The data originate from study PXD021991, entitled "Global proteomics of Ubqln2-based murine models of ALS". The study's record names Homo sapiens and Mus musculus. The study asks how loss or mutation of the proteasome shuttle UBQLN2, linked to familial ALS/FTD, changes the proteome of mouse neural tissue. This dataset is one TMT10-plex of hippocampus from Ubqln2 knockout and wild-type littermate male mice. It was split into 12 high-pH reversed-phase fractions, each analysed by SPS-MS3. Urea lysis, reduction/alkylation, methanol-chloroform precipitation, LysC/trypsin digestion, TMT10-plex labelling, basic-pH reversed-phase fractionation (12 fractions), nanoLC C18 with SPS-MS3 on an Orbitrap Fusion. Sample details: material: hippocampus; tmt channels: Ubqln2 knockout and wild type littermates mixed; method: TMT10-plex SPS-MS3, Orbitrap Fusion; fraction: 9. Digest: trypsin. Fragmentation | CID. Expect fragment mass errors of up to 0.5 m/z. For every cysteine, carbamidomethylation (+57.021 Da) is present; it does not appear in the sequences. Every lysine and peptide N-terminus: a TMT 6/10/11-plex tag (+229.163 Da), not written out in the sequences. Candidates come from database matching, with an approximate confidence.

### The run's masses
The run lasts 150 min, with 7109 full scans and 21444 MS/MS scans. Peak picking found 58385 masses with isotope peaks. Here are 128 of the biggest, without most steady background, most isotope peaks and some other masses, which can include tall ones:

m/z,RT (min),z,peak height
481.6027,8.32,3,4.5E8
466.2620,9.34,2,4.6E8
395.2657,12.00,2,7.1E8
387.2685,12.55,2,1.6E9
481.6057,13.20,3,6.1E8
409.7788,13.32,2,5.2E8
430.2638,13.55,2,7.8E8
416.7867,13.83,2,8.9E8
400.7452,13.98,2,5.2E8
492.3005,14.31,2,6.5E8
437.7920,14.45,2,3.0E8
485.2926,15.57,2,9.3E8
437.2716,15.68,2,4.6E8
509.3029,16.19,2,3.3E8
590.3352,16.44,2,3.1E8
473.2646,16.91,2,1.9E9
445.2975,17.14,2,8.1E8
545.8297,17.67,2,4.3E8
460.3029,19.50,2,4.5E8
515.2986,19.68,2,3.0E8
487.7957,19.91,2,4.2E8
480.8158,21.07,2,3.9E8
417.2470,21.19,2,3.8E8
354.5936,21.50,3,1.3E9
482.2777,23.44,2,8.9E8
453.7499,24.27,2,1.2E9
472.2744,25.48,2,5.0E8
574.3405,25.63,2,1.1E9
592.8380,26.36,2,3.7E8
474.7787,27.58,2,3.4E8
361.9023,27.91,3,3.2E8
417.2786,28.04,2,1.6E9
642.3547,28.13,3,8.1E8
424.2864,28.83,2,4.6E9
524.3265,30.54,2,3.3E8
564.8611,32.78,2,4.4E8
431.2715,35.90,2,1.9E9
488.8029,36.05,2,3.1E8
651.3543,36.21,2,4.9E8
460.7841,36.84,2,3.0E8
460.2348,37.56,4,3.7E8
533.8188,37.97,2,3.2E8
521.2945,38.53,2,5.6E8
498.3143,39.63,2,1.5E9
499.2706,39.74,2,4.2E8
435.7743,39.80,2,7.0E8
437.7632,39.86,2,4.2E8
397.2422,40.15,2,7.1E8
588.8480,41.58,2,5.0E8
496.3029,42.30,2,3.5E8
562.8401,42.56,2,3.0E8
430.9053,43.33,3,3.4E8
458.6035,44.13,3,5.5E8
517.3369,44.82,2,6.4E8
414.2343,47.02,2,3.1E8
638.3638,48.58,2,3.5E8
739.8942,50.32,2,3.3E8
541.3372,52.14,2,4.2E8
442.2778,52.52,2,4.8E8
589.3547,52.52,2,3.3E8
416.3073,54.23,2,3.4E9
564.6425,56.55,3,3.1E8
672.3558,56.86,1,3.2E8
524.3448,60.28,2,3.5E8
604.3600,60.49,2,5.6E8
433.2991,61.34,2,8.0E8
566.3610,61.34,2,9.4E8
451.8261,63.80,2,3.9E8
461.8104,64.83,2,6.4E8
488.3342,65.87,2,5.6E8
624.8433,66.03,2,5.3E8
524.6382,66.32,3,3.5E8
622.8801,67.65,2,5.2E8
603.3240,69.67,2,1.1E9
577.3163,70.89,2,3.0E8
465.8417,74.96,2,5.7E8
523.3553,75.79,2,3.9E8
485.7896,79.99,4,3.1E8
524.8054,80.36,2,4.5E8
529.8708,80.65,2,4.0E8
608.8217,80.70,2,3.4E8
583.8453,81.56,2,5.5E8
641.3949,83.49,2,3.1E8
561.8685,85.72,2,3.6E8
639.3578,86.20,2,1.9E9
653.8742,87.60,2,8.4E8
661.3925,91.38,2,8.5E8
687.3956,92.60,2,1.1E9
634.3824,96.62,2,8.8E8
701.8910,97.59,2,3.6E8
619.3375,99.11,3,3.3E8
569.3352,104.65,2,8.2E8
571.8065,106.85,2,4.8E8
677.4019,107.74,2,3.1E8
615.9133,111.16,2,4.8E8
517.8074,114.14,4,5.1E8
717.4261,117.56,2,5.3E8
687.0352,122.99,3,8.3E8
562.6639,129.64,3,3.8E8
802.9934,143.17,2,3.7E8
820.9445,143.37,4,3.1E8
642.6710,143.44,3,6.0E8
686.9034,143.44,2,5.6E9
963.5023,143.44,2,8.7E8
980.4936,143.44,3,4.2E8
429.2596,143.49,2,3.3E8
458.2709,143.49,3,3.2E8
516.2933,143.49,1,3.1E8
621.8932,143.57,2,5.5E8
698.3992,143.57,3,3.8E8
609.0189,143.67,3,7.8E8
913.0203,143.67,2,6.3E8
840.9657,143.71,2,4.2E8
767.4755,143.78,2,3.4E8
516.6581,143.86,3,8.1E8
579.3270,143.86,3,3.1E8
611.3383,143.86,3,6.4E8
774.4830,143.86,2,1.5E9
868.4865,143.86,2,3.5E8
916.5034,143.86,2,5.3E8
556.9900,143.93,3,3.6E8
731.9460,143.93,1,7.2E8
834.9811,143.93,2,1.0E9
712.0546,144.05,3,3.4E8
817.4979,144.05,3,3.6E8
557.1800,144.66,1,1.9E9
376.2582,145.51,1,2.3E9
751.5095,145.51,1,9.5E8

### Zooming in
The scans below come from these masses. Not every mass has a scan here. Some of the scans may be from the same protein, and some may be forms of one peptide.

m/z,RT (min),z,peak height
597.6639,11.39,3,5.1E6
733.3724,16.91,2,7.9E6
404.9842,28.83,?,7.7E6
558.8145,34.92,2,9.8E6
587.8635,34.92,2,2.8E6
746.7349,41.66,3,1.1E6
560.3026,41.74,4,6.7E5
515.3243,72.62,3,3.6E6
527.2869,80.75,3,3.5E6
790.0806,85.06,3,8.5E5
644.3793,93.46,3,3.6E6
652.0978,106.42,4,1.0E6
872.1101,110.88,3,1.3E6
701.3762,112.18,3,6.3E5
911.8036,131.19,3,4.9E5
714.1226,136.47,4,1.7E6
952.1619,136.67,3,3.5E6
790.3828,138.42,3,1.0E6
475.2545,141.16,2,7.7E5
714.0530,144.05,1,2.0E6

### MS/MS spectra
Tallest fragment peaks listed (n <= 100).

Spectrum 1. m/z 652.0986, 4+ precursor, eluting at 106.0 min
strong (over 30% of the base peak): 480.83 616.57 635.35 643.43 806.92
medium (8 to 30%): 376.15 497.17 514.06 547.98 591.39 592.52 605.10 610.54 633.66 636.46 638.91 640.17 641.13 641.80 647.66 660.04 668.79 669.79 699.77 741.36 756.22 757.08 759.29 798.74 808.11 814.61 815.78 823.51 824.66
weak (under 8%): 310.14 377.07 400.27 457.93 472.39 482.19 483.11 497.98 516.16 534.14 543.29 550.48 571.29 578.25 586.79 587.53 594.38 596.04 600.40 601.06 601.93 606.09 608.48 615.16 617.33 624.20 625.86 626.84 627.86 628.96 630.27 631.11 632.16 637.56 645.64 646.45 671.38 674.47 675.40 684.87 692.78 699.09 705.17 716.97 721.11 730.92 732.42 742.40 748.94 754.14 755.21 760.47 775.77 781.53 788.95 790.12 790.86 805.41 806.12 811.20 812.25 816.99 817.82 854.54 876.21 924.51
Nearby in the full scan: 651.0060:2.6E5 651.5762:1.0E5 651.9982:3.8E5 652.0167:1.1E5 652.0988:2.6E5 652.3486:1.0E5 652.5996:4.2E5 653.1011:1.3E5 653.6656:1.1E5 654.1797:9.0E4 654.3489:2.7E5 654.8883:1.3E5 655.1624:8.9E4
Marked peaks:
- 400.27: y3
- 480.83: y8++
- 547.98: b8++
- 571.29: b3
- 605.10: b9++
- 616.57: y17+++
- 633.66: b10++
- 635.35: y11++
- 647.66: p-H2O++++
- 660.04: b11-H2O++
- 668.79: b11++
- 699.77: y13++
- 741.36: b5-H2O
- 742.40: b5-H2O 13C
- 759.29: b5
- 760.47: b5 13C
- 806.92: y15++
- 814.61: b14-H2O++
- 823.51: b14++
Proposed peptide: DLLSTPHTNGAPPDSGFLRPQR (very high)
Source protein: Myotubularin-related protein 5 (Sbf1, Q6ZPE2)

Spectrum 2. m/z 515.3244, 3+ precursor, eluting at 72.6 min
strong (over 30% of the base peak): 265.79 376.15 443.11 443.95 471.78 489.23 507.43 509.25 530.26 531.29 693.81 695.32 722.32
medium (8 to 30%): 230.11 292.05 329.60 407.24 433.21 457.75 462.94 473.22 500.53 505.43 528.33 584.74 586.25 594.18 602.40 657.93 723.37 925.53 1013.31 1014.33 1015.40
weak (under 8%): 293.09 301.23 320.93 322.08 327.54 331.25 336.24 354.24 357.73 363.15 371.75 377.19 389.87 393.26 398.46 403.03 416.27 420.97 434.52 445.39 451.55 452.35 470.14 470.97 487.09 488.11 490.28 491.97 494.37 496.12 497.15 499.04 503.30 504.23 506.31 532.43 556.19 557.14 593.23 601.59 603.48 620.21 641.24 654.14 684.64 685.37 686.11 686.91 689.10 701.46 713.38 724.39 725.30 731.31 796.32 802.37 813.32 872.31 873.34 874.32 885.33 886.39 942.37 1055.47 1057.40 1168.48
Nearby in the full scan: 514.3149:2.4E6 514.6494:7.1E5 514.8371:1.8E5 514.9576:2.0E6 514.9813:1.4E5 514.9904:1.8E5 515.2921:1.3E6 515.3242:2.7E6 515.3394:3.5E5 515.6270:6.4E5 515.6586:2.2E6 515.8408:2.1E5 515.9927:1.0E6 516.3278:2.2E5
Marked peaks:
- 331.25: b1
- 376.15: y1
- 377.19: y1 13C
- 407.24: b6++
- 462.94: b7-H2O++
- 471.78: b7++
- 489.23: y2
- 490.28: y2 13C
- 509.25: p-H2O+++
- 528.33: b8++
- 584.74: b9++
- 602.40: y3
- 603.48: y3 13C
- 731.31: y4
- 802.37: y5
- 813.32: b6
- 942.37: b7
- 1055.47: b8
- 1168.48: b9
Proposed peptide: TRPSAAELLK (very high)
Source protein: NHS-like protein 2 (Nhsl2, B1AXH1)

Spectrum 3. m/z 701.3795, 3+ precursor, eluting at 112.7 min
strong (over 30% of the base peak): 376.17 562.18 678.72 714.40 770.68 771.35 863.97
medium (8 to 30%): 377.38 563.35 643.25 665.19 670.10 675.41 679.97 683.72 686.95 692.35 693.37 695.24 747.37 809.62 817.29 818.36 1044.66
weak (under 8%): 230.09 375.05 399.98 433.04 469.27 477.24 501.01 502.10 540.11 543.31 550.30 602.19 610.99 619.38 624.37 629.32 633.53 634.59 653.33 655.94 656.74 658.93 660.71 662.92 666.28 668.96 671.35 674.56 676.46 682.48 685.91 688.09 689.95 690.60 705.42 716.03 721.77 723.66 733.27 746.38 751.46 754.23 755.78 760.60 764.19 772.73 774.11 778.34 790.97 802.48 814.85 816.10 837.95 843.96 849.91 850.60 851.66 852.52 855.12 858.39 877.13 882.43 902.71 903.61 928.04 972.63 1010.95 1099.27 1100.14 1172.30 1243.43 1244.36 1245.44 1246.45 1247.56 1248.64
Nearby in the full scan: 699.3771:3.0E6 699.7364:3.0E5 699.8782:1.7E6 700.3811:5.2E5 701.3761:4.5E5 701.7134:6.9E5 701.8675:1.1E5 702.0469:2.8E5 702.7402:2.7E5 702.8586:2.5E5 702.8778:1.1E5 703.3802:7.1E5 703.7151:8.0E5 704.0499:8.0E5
Marked peaks:
- 376.17: y1
- 562.18: y2
- 563.35: y2 13C
- 643.25: y11++ or b11++
- 675.41: y3
- 676.46: y3 13C
- 678.72: b12++
- 695.24: p-H2O+++
- 714.40: b13++
- 746.38: y4
- 770.68: b14++
- 817.29: b5 or y5
- 863.97: b15++
Proposed peptide: EEVTEPGGAGEAALWK (high)
Source protein: Tudor and KH domain-containing protein (Tdrkh, Q80VL1)

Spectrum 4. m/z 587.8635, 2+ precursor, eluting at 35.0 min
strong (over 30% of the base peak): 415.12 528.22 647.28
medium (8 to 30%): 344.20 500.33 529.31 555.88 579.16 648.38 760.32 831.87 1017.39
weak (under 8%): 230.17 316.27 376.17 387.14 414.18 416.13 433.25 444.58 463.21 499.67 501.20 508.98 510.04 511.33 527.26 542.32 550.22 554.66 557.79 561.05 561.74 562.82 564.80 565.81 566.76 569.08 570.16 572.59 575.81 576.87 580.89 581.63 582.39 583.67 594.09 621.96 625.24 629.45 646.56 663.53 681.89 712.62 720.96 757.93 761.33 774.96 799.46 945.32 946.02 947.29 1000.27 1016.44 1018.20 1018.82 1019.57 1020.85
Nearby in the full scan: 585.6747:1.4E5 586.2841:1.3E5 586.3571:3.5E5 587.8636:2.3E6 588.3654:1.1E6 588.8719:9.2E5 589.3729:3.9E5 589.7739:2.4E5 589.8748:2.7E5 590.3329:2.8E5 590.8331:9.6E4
Marked peaks:
- 344.20: b1
- 376.17: y1
- 387.14: a2
- 415.12: b2
- 463.21: y2
- 500.33: a3
- 528.22: b3
- 529.31: b3 13C
- 550.22: y3
- 647.28: y4
- 648.38: y4 13C
- 760.32: y5
- 761.33: y5 13C
- 799.46: b6
Proposed peptide: NAIPSSK (very high)
Source protein: Coiled-coil domain containing 28A (Ccdc28a, Q8CEI3)

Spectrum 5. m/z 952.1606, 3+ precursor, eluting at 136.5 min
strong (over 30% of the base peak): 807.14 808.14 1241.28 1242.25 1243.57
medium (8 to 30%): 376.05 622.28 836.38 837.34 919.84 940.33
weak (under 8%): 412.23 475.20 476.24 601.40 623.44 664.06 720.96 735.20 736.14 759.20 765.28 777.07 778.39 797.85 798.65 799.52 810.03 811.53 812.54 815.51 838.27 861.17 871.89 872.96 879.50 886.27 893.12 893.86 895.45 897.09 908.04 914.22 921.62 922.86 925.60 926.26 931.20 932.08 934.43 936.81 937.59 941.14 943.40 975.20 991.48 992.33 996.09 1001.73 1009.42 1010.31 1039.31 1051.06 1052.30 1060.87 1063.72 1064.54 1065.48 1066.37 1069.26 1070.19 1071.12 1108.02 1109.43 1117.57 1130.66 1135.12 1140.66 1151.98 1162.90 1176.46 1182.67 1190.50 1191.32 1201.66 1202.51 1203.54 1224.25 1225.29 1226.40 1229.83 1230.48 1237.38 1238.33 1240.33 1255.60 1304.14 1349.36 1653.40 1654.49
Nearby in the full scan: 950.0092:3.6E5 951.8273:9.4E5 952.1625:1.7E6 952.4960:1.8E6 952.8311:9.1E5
Marked peaks:
- 376.05: y1
- 475.20: y2
- 476.24: y2 13C
- 622.28: y3
- 807.14: y12++
- 836.38: y5
- 895.45: b15++
- 940.33: b7
- 941.14: b7 13C
- 1064.54: y7
- 1109.43: b9-NH3
- 1201.66: y8
- 1241.28: b10
Proposed peptide: ENGPALEEGDPGQEHDITLFVK picked at isotope +1 (moderate) / EN(+0.98)GPALEEGDPGQEHDITLFVK (very low)
Source protein: Chloride intracellular channel protein 6 (Clic6, Q8BHB9)

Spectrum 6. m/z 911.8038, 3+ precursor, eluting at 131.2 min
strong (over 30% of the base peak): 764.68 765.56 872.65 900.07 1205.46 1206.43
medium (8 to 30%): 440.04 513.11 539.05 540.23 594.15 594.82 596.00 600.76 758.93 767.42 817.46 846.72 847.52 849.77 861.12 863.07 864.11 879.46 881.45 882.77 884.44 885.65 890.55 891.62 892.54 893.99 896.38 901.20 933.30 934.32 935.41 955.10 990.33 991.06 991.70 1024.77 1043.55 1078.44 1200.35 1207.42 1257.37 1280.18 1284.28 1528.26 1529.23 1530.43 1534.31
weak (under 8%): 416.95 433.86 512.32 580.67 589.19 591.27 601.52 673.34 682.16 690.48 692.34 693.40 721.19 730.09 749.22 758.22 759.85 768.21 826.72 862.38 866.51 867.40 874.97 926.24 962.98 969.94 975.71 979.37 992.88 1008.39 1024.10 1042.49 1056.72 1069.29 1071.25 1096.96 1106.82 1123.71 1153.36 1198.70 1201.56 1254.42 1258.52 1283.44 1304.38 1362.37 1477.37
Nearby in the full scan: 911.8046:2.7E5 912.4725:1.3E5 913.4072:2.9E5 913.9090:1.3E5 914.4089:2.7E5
Marked peaks:
- 416.95: y3
- 440.04: b2
- 591.27: y5
- 600.76: y12++
- 692.34: y6
- 721.19: b5
- 764.68: y16++
- 767.42: b13++
- 846.72: y17++
- 872.65: b15++
- 884.44: b6
- 933.30: y9
- 990.33: y10
- 1042.49: b8
- 1200.35: y12
- 1205.46: b9
- 1206.43: b9 13C
- 1257.37: y13
- 1258.52: y13 13C
- 1280.18: b24++
Proposed peptide: PLPPSYGTYPSSGPLGPGSTSSLER (very high)
Source protein: Apoptosis-stimulating of p53 protein 1 (Ppp1r13b, Q62415)

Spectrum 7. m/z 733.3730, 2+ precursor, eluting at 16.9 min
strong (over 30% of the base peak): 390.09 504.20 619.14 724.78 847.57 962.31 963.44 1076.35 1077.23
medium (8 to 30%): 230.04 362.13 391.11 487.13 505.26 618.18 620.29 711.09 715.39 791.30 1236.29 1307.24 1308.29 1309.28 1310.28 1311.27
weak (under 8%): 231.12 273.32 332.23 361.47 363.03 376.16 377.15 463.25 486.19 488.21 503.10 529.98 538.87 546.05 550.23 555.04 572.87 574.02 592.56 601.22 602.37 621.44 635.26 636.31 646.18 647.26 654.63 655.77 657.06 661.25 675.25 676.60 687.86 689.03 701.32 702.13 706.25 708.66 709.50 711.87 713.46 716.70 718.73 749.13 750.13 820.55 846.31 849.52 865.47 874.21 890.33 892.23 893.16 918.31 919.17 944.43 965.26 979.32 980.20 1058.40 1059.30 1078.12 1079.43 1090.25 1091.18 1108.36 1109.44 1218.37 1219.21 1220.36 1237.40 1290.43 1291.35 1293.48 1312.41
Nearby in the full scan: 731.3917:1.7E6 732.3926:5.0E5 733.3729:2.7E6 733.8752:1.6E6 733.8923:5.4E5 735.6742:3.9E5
Marked peaks:
- 362.13: a1
- 376.16: y1
- 377.15: y1 13C
- 390.09: b1
- 391.11: b1 13C
- 486.19: y2-H2O
- 487.13: b2
- 488.21: b2 13C
- 504.20: y2
- 505.26: y2 13C
- 601.22: y3-H2O
- 602.37: y3-H2O 13C
- 619.14: y3
- 620.29: y3 13C
- 647.26: a4
- 675.25: b4
- 791.30: y5
- 944.43: b7-H2O
- 962.31: b7
- 963.44: b7 13C
- 979.32: y7
- 980.20: y7 13C
- 1076.35: y8
- 1077.23: y8 13C
- 1090.25: b8
- 1091.18: b8 13C
Proposed peptide: CPSTGDDQK (very high)
Source protein: NHS-like protein 2 (Nhsl2, B1AXH1)

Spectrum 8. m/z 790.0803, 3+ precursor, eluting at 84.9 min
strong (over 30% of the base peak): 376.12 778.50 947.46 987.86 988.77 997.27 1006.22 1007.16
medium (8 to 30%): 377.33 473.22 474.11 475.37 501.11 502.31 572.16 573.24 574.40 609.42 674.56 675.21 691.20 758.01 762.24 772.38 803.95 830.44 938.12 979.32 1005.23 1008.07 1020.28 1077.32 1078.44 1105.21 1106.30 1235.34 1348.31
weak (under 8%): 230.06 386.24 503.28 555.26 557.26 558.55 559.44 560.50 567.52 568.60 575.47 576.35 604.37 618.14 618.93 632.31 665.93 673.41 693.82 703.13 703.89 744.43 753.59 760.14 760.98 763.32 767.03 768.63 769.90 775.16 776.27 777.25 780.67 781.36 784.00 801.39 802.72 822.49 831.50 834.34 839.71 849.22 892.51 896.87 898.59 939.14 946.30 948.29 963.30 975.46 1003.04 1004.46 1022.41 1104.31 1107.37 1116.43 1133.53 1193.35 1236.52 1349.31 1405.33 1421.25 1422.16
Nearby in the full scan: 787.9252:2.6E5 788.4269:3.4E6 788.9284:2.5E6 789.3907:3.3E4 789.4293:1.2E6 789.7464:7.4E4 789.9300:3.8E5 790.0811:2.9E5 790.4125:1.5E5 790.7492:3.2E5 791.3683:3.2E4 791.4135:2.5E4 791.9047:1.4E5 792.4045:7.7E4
Marked peaks:
- 376.12: y1
- 568.60: b9++
- 576.35: y3
- 618.14: b10++
- 632.31: b4
- 675.21: b11++
- 691.20: y4
- 703.13: b12++
- 762.24: y5
- 763.32: y5 13C
- 803.95: b14++
- 830.44: b15-H2O++
- 849.22: y6
- 896.87: b16++
- 946.30: y7-NH3
- 947.46: b17++
- 963.30: y7
- 987.86: b18-H2O++
- 997.27: b18++
- 1020.28: y8
- 1133.53: y9
- 1235.34: b10
- 1236.52: b10 13C
Proposed peptide: SSVESSENSVLGNSADTVK (very high)
Source protein: Centrosomal protein of 97 kDa (Cep97, Q9CZ62)

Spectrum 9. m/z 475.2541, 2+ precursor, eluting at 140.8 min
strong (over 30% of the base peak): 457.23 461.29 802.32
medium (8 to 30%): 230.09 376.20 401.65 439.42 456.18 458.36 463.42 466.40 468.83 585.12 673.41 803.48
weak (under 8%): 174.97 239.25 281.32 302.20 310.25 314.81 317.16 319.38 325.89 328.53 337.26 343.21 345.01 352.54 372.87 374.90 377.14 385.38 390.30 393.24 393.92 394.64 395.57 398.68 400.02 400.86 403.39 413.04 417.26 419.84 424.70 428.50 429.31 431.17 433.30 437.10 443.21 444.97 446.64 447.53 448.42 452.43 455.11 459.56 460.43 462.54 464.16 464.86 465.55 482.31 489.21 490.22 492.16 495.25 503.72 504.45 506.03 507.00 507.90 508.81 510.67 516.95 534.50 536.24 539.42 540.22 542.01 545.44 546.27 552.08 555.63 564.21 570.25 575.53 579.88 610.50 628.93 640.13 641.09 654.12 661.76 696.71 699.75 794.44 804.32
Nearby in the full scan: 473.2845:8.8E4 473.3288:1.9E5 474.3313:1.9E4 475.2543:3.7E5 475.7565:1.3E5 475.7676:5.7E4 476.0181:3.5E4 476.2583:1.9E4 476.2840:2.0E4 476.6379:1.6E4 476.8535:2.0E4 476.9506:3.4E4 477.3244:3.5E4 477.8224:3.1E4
Marked peaks: none
Proposed peptide: none found

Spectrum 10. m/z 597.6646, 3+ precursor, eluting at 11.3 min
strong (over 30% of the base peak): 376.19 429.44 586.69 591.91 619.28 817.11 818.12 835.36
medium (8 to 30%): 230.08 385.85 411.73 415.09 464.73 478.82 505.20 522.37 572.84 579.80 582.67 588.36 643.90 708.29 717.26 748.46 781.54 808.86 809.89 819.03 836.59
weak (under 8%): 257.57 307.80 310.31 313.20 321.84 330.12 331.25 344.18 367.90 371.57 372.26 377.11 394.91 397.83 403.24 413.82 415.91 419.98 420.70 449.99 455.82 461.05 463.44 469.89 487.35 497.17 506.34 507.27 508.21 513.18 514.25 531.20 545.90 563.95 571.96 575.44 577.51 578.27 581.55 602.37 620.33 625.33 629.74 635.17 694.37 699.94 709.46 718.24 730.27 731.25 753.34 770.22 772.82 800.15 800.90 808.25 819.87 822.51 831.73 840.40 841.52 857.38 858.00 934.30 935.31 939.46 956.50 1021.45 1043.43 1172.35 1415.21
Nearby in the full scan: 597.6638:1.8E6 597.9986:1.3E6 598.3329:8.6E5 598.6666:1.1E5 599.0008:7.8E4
Marked peaks:
- 376.19: y1
- 377.11: y1 13C
- 385.85: b4++
- 429.44: b5++
- 478.82: b6++
- 505.20: y2
- 506.34: y2 13C
- 522.37: b7++
- 586.69: b8++
- 591.91: p-H2O+++
- 619.28: y3
- 620.33: y3 13C
- 625.33: b3-NH3
- 643.90: b9++
- 708.29: b10++
- 748.46: y4
- 753.34: b4-NH3
- 835.36: y5
- 840.40: b5-NH3
- 841.52: b5-NH3 13C
- 857.38: b5
- 939.46: b6-NH3
- 956.50: b6
- 1021.45: y7
Proposed peptide: RQQQSVSENEK (very high)
Source protein: Apoptosis-stimulating of p53 protein 1 (Ppp1r13b, Q62415)

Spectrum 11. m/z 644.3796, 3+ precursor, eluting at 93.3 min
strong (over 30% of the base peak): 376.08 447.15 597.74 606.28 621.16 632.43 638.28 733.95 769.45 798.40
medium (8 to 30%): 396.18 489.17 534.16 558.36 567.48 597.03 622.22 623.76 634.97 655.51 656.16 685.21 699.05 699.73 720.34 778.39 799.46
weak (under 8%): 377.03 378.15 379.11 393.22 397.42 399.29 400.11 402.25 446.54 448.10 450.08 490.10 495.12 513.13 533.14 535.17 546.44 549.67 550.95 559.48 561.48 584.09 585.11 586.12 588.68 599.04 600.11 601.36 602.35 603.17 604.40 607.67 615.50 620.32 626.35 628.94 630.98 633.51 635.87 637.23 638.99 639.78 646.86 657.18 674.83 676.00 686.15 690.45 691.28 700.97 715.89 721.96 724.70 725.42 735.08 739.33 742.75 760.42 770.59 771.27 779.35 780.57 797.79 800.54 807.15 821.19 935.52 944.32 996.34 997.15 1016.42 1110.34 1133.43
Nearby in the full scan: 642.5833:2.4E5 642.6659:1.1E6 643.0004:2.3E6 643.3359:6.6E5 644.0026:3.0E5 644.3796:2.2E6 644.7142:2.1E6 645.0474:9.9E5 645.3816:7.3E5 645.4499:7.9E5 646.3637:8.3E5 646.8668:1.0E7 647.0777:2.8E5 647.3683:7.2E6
Marked peaks:
- 376.08: y1
- 377.03: y1 13C
- 447.15: y2
- 489.17: b3
- 534.16: y3
- 535.17: y3 13C
- 558.36: y9-H2O++
- 567.48: y9++
- 603.17: y4-H2O
- 606.28: b10++
- 621.16: y4
- 622.22: y4 13C
- 623.76: y10++
- 638.28: p-H2O+++
- 656.16: b11++
- 685.21: b5
- 686.15: b5 13C
- 699.73: b12++
- 720.34: y5
- 733.95: b13-H2O++
- 769.45: b14-H2O++
- 778.39: b14++
- 798.40: b6
- 799.46: b6 13C
- 996.34: b8
- 1133.43: y9
Proposed peptide: STAPVLPTNTVSSAK (very high)
Source protein: Myocardin-related transcription factor B (Mrtfb, P59759)

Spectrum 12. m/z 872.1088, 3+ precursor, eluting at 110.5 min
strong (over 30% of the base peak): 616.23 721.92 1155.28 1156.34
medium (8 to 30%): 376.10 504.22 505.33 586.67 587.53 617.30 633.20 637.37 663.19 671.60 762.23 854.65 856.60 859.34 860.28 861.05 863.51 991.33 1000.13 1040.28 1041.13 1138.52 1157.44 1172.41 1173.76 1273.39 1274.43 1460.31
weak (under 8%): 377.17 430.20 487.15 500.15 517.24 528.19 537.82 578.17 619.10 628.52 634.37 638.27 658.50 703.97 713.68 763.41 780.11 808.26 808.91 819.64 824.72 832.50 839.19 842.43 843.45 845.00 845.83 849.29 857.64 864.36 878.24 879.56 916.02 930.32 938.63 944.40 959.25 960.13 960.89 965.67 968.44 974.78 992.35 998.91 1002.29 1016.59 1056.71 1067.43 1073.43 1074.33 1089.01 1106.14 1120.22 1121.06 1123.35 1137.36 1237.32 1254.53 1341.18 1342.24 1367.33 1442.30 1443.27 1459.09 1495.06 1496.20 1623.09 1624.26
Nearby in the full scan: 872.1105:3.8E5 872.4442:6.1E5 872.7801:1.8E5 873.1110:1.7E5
Marked peaks:
- 376.10: y1
- 377.17: y1 13C
- 430.20: b2
- 487.15: y2-NH3
- 504.22: y2
- 505.33: y2 13C
- 517.24: b3
- 586.67: b10++
- 616.23: b4
- 617.30: b4 13C
- 633.20: y3
- 634.37: y3 13C
- 637.37: b11++
- 671.60: b12-H2O++ or y9++
- 721.92: y10++
- 762.23: y4
- 763.41: y4 13C
- 859.34: y5-H2O
- 860.28: y5-NH3 or b15-H2O++
- 1000.13: y16++
- 1040.28: y6
- 1073.43: b9
- 1074.33: b9 13C
- 1137.36: y7-H2O
- 1155.28: y7
- 1172.41: b10
- 1254.53: y8
- 1273.39: b11
Proposed peptide: SLSVPTDSGVTSVDYDEEQK (very high)
Source protein: NHS-like protein 2 (Nhsl2, B1AXH1)

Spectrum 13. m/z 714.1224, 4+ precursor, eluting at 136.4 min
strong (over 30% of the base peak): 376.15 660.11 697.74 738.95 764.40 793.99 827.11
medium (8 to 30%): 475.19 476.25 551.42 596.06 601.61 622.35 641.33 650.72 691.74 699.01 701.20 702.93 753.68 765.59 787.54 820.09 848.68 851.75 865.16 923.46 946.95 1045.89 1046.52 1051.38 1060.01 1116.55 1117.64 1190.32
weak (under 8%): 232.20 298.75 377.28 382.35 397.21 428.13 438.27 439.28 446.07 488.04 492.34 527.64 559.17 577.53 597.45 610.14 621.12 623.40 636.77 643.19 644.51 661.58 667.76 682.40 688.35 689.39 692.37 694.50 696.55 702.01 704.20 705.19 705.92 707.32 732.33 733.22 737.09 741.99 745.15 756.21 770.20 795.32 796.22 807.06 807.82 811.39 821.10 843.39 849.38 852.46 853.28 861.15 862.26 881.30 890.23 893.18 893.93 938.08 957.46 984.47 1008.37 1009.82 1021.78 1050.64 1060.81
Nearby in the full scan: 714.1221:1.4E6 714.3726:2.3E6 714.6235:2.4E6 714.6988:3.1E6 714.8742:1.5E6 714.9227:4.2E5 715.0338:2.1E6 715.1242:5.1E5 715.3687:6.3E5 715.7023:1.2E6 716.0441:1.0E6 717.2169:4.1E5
Marked peaks:
- 376.15: y1
- 377.28: y1 13C
- 475.19: y2
- 476.25: y2 13C
- 601.61: y8++
- 622.35: y3
- 623.40: y3 13C
- 811.39: b6
- 827.11: b14++
- 923.46: b7-NH3
- 957.46: y15++
- 1046.52: y7-H2O
- 1060.01: b18++
- 1116.55: b19++
- 1190.32: b20++
Proposed peptide: ENGPALEEGDPGQEHDITLFVK (very high)
Source protein: Chloride intracellular channel protein 6 (Clic6, Q8BHB9)

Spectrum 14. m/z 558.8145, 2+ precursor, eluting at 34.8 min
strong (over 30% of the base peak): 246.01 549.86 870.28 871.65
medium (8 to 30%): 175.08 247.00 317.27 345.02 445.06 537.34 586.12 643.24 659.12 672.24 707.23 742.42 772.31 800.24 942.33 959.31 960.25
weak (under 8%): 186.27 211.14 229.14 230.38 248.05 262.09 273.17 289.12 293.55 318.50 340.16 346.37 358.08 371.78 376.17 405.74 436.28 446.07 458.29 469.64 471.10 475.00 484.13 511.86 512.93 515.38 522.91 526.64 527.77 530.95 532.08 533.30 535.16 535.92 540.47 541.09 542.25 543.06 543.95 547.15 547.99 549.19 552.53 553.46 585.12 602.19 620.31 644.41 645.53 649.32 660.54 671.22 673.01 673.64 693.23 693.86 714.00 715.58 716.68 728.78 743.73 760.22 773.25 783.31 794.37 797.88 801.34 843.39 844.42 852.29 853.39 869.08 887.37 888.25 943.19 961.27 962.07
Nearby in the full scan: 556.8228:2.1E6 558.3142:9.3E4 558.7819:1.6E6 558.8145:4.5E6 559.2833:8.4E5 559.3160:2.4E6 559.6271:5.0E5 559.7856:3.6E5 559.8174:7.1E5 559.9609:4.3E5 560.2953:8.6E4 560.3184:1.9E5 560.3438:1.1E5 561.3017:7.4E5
Marked peaks:
- 175.08: y1
- 246.01: y2
- 317.27: a1
- 345.02: b1
- 458.29: b2
- 515.38: b3
- 549.86: p-H2O++
- 585.12: y6-NH3
- 586.12: b4
- 643.24: b5
- 644.41: b5 13C
- 659.12: y7
- 742.42: b6
- 772.31: y8
- 773.25: y8 13C
- 843.39: a7
- 853.39: b7-H2O
- 871.65: b7
- 942.33: b8
- 943.19: b8 13C
Proposed peptide: DLGAGVEAR (very high)
Source protein: Chloride intracellular channel protein 6 (Clic6, Q8BHB9)

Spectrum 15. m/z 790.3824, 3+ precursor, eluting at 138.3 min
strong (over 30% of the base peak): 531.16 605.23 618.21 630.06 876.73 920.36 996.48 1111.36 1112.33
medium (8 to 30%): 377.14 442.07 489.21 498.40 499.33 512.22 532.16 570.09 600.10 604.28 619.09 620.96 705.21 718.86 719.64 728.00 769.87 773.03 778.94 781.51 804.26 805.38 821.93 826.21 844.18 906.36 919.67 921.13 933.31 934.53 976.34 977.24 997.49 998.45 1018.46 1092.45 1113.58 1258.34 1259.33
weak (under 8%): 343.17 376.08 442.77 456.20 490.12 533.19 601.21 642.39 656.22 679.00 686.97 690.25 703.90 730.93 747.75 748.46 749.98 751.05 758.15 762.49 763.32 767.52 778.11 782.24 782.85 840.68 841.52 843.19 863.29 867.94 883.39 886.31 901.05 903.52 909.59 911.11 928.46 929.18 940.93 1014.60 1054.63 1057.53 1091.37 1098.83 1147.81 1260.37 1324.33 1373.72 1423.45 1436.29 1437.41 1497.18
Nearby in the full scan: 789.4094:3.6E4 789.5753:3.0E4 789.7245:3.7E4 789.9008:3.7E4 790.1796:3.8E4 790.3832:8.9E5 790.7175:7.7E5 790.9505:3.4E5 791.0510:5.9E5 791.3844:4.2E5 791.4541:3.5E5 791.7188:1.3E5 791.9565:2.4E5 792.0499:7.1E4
Marked peaks:
- 343.17: b1
- 531.16: y4
- 532.16: y4 13C
- 600.10: b3 or y5-H2O
- 605.23: b9++
- 618.21: y5
- 619.09: y5 13C
- 630.06: y11++
- 718.86: b11++
- 804.26: y7
- 826.21: b5
- 876.73: b14++
- 883.39: b6
- 920.36: b15++
- 933.31: y8
- 996.48: b7
- 997.49: b7 13C
- 1018.46: b17++
- 1111.36: b8
- 1258.34: y11
- 1259.33: y11 13C
Proposed peptide: LPCPEGLDPDIEDASPVCR (very high)
Source protein: Dual E2 ubiquitin-conjugating enzyme/E3 ubiquitin-protein ligase BIRC6 (Birc6, O88738)

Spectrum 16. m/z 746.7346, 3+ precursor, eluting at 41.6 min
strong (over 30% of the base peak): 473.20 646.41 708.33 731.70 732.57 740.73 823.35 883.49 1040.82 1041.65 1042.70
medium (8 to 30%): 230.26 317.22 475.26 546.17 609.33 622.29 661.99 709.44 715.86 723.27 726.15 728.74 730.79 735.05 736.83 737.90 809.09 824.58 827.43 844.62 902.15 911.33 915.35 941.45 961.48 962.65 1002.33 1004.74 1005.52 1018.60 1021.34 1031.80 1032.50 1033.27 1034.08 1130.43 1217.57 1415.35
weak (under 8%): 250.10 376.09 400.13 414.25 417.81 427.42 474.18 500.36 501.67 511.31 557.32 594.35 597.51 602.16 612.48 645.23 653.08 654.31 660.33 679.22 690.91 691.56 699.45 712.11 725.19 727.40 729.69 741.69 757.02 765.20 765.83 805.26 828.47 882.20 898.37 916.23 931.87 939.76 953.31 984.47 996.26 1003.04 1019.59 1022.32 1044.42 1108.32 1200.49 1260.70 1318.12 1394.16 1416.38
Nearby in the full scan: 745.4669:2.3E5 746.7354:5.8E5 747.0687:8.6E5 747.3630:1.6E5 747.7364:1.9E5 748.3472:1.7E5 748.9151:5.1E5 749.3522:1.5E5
Marked peaks:
- 317.22: b1
- 376.09: y1
- 400.13: b2-H2O
- 473.20: y2
- 474.18: y2 13C
- 475.26: b3
- 511.31: b8++
- 609.33: y9++
- 622.29: b4
- 708.33: y11++
- 732.57: b13-H2O++
- 740.73: p-H2O+++
- 809.09: y13++
- 823.35: b6
- 827.43: y5-NH3
- 844.62: y5
- 883.49: b15++
- 911.33: y15++
- 915.35: y6
- 916.23: y6 13C
- 931.87: b16++
- 961.48: y16++
- 984.47: y7-H2O
- 1002.33: y7
- 1021.34: b8
- 1022.32: b8 13C
- 1130.43: y8
- 1217.57: y9
Proposed peptide: STGFSNPTSQSASQRPK (very high)
Source protein: Coiled-coil domain containing 28A (Ccdc28a, Q8CEI3)

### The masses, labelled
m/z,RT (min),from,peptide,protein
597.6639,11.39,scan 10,RQQQSVSENEK,Ppp1r13b
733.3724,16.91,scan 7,CPSTGDDQK,Nhsl2
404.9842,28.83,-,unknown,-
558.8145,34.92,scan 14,DLGAGVEAR,Clic6
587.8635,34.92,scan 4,NAIPSSK,Ccdc28a
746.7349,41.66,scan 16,STGFSNPTSQSASQRPK,Ccdc28a
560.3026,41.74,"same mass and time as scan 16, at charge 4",STGFSNPTSQSASQRPK,Ccdc28a
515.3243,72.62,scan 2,TRPSAAELLK,Nhsl2
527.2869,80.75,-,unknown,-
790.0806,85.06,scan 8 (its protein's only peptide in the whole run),SSVESSENSVLGNSADTVK,Cep97 (rests on one peptide)
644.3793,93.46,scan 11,STAPVLPTNTVSSAK,Mrtfb
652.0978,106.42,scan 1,DLLSTPHTNGAPPDSGFLRPQR,Sbf1
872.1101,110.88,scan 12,SLSVPTDSGVTSVDYDEEQK,Nhsl2
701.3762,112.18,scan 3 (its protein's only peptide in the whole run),EEVTEPGGAGEAALWK,Tdrkh (rests on one peptide)
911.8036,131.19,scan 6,PLPPSYGTYPSSGPLGPGSTSSLER,Ppp1r13b
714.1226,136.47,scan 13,ENGPALEEGDPGQEHDITLFVK,Clic6
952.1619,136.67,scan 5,ENGPALEEGDPGQEHDITLFVK picked at isotope +1 (modification uncertain),Clic6
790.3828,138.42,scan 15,LPCPEGLDPDIEDASPVCR,Birc6
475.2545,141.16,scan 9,unknown,-
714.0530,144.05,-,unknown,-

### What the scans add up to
- Scans 2, 7 and 12: 3 peptides of NHS-like protein 2 (Nhsl2, B1AXH1). These scans cover residues 497-516, 1039-1047 and 1185-1194 of its 1219 residues.
- Scans 4 and 16: 2 peptides of Coiled-coil domain containing 28A (Ccdc28a, Q8CEI3). These scans cover residues 27-50 of its 192 residues.
- Scans 5, 13 and 14: 2 peptides of Chloride intracellular channel protein 6 (Clic6, Q8BHB9). These scans cover residues 49-57 and 347-368 of its 596 residues.
- Scans 6 and 10: 2 peptides of Apoptosis-stimulating of p53 protein 1 (Ppp1r13b, Q62415). These scans cover residues 165-175 and 455-479 of its 1087 residues.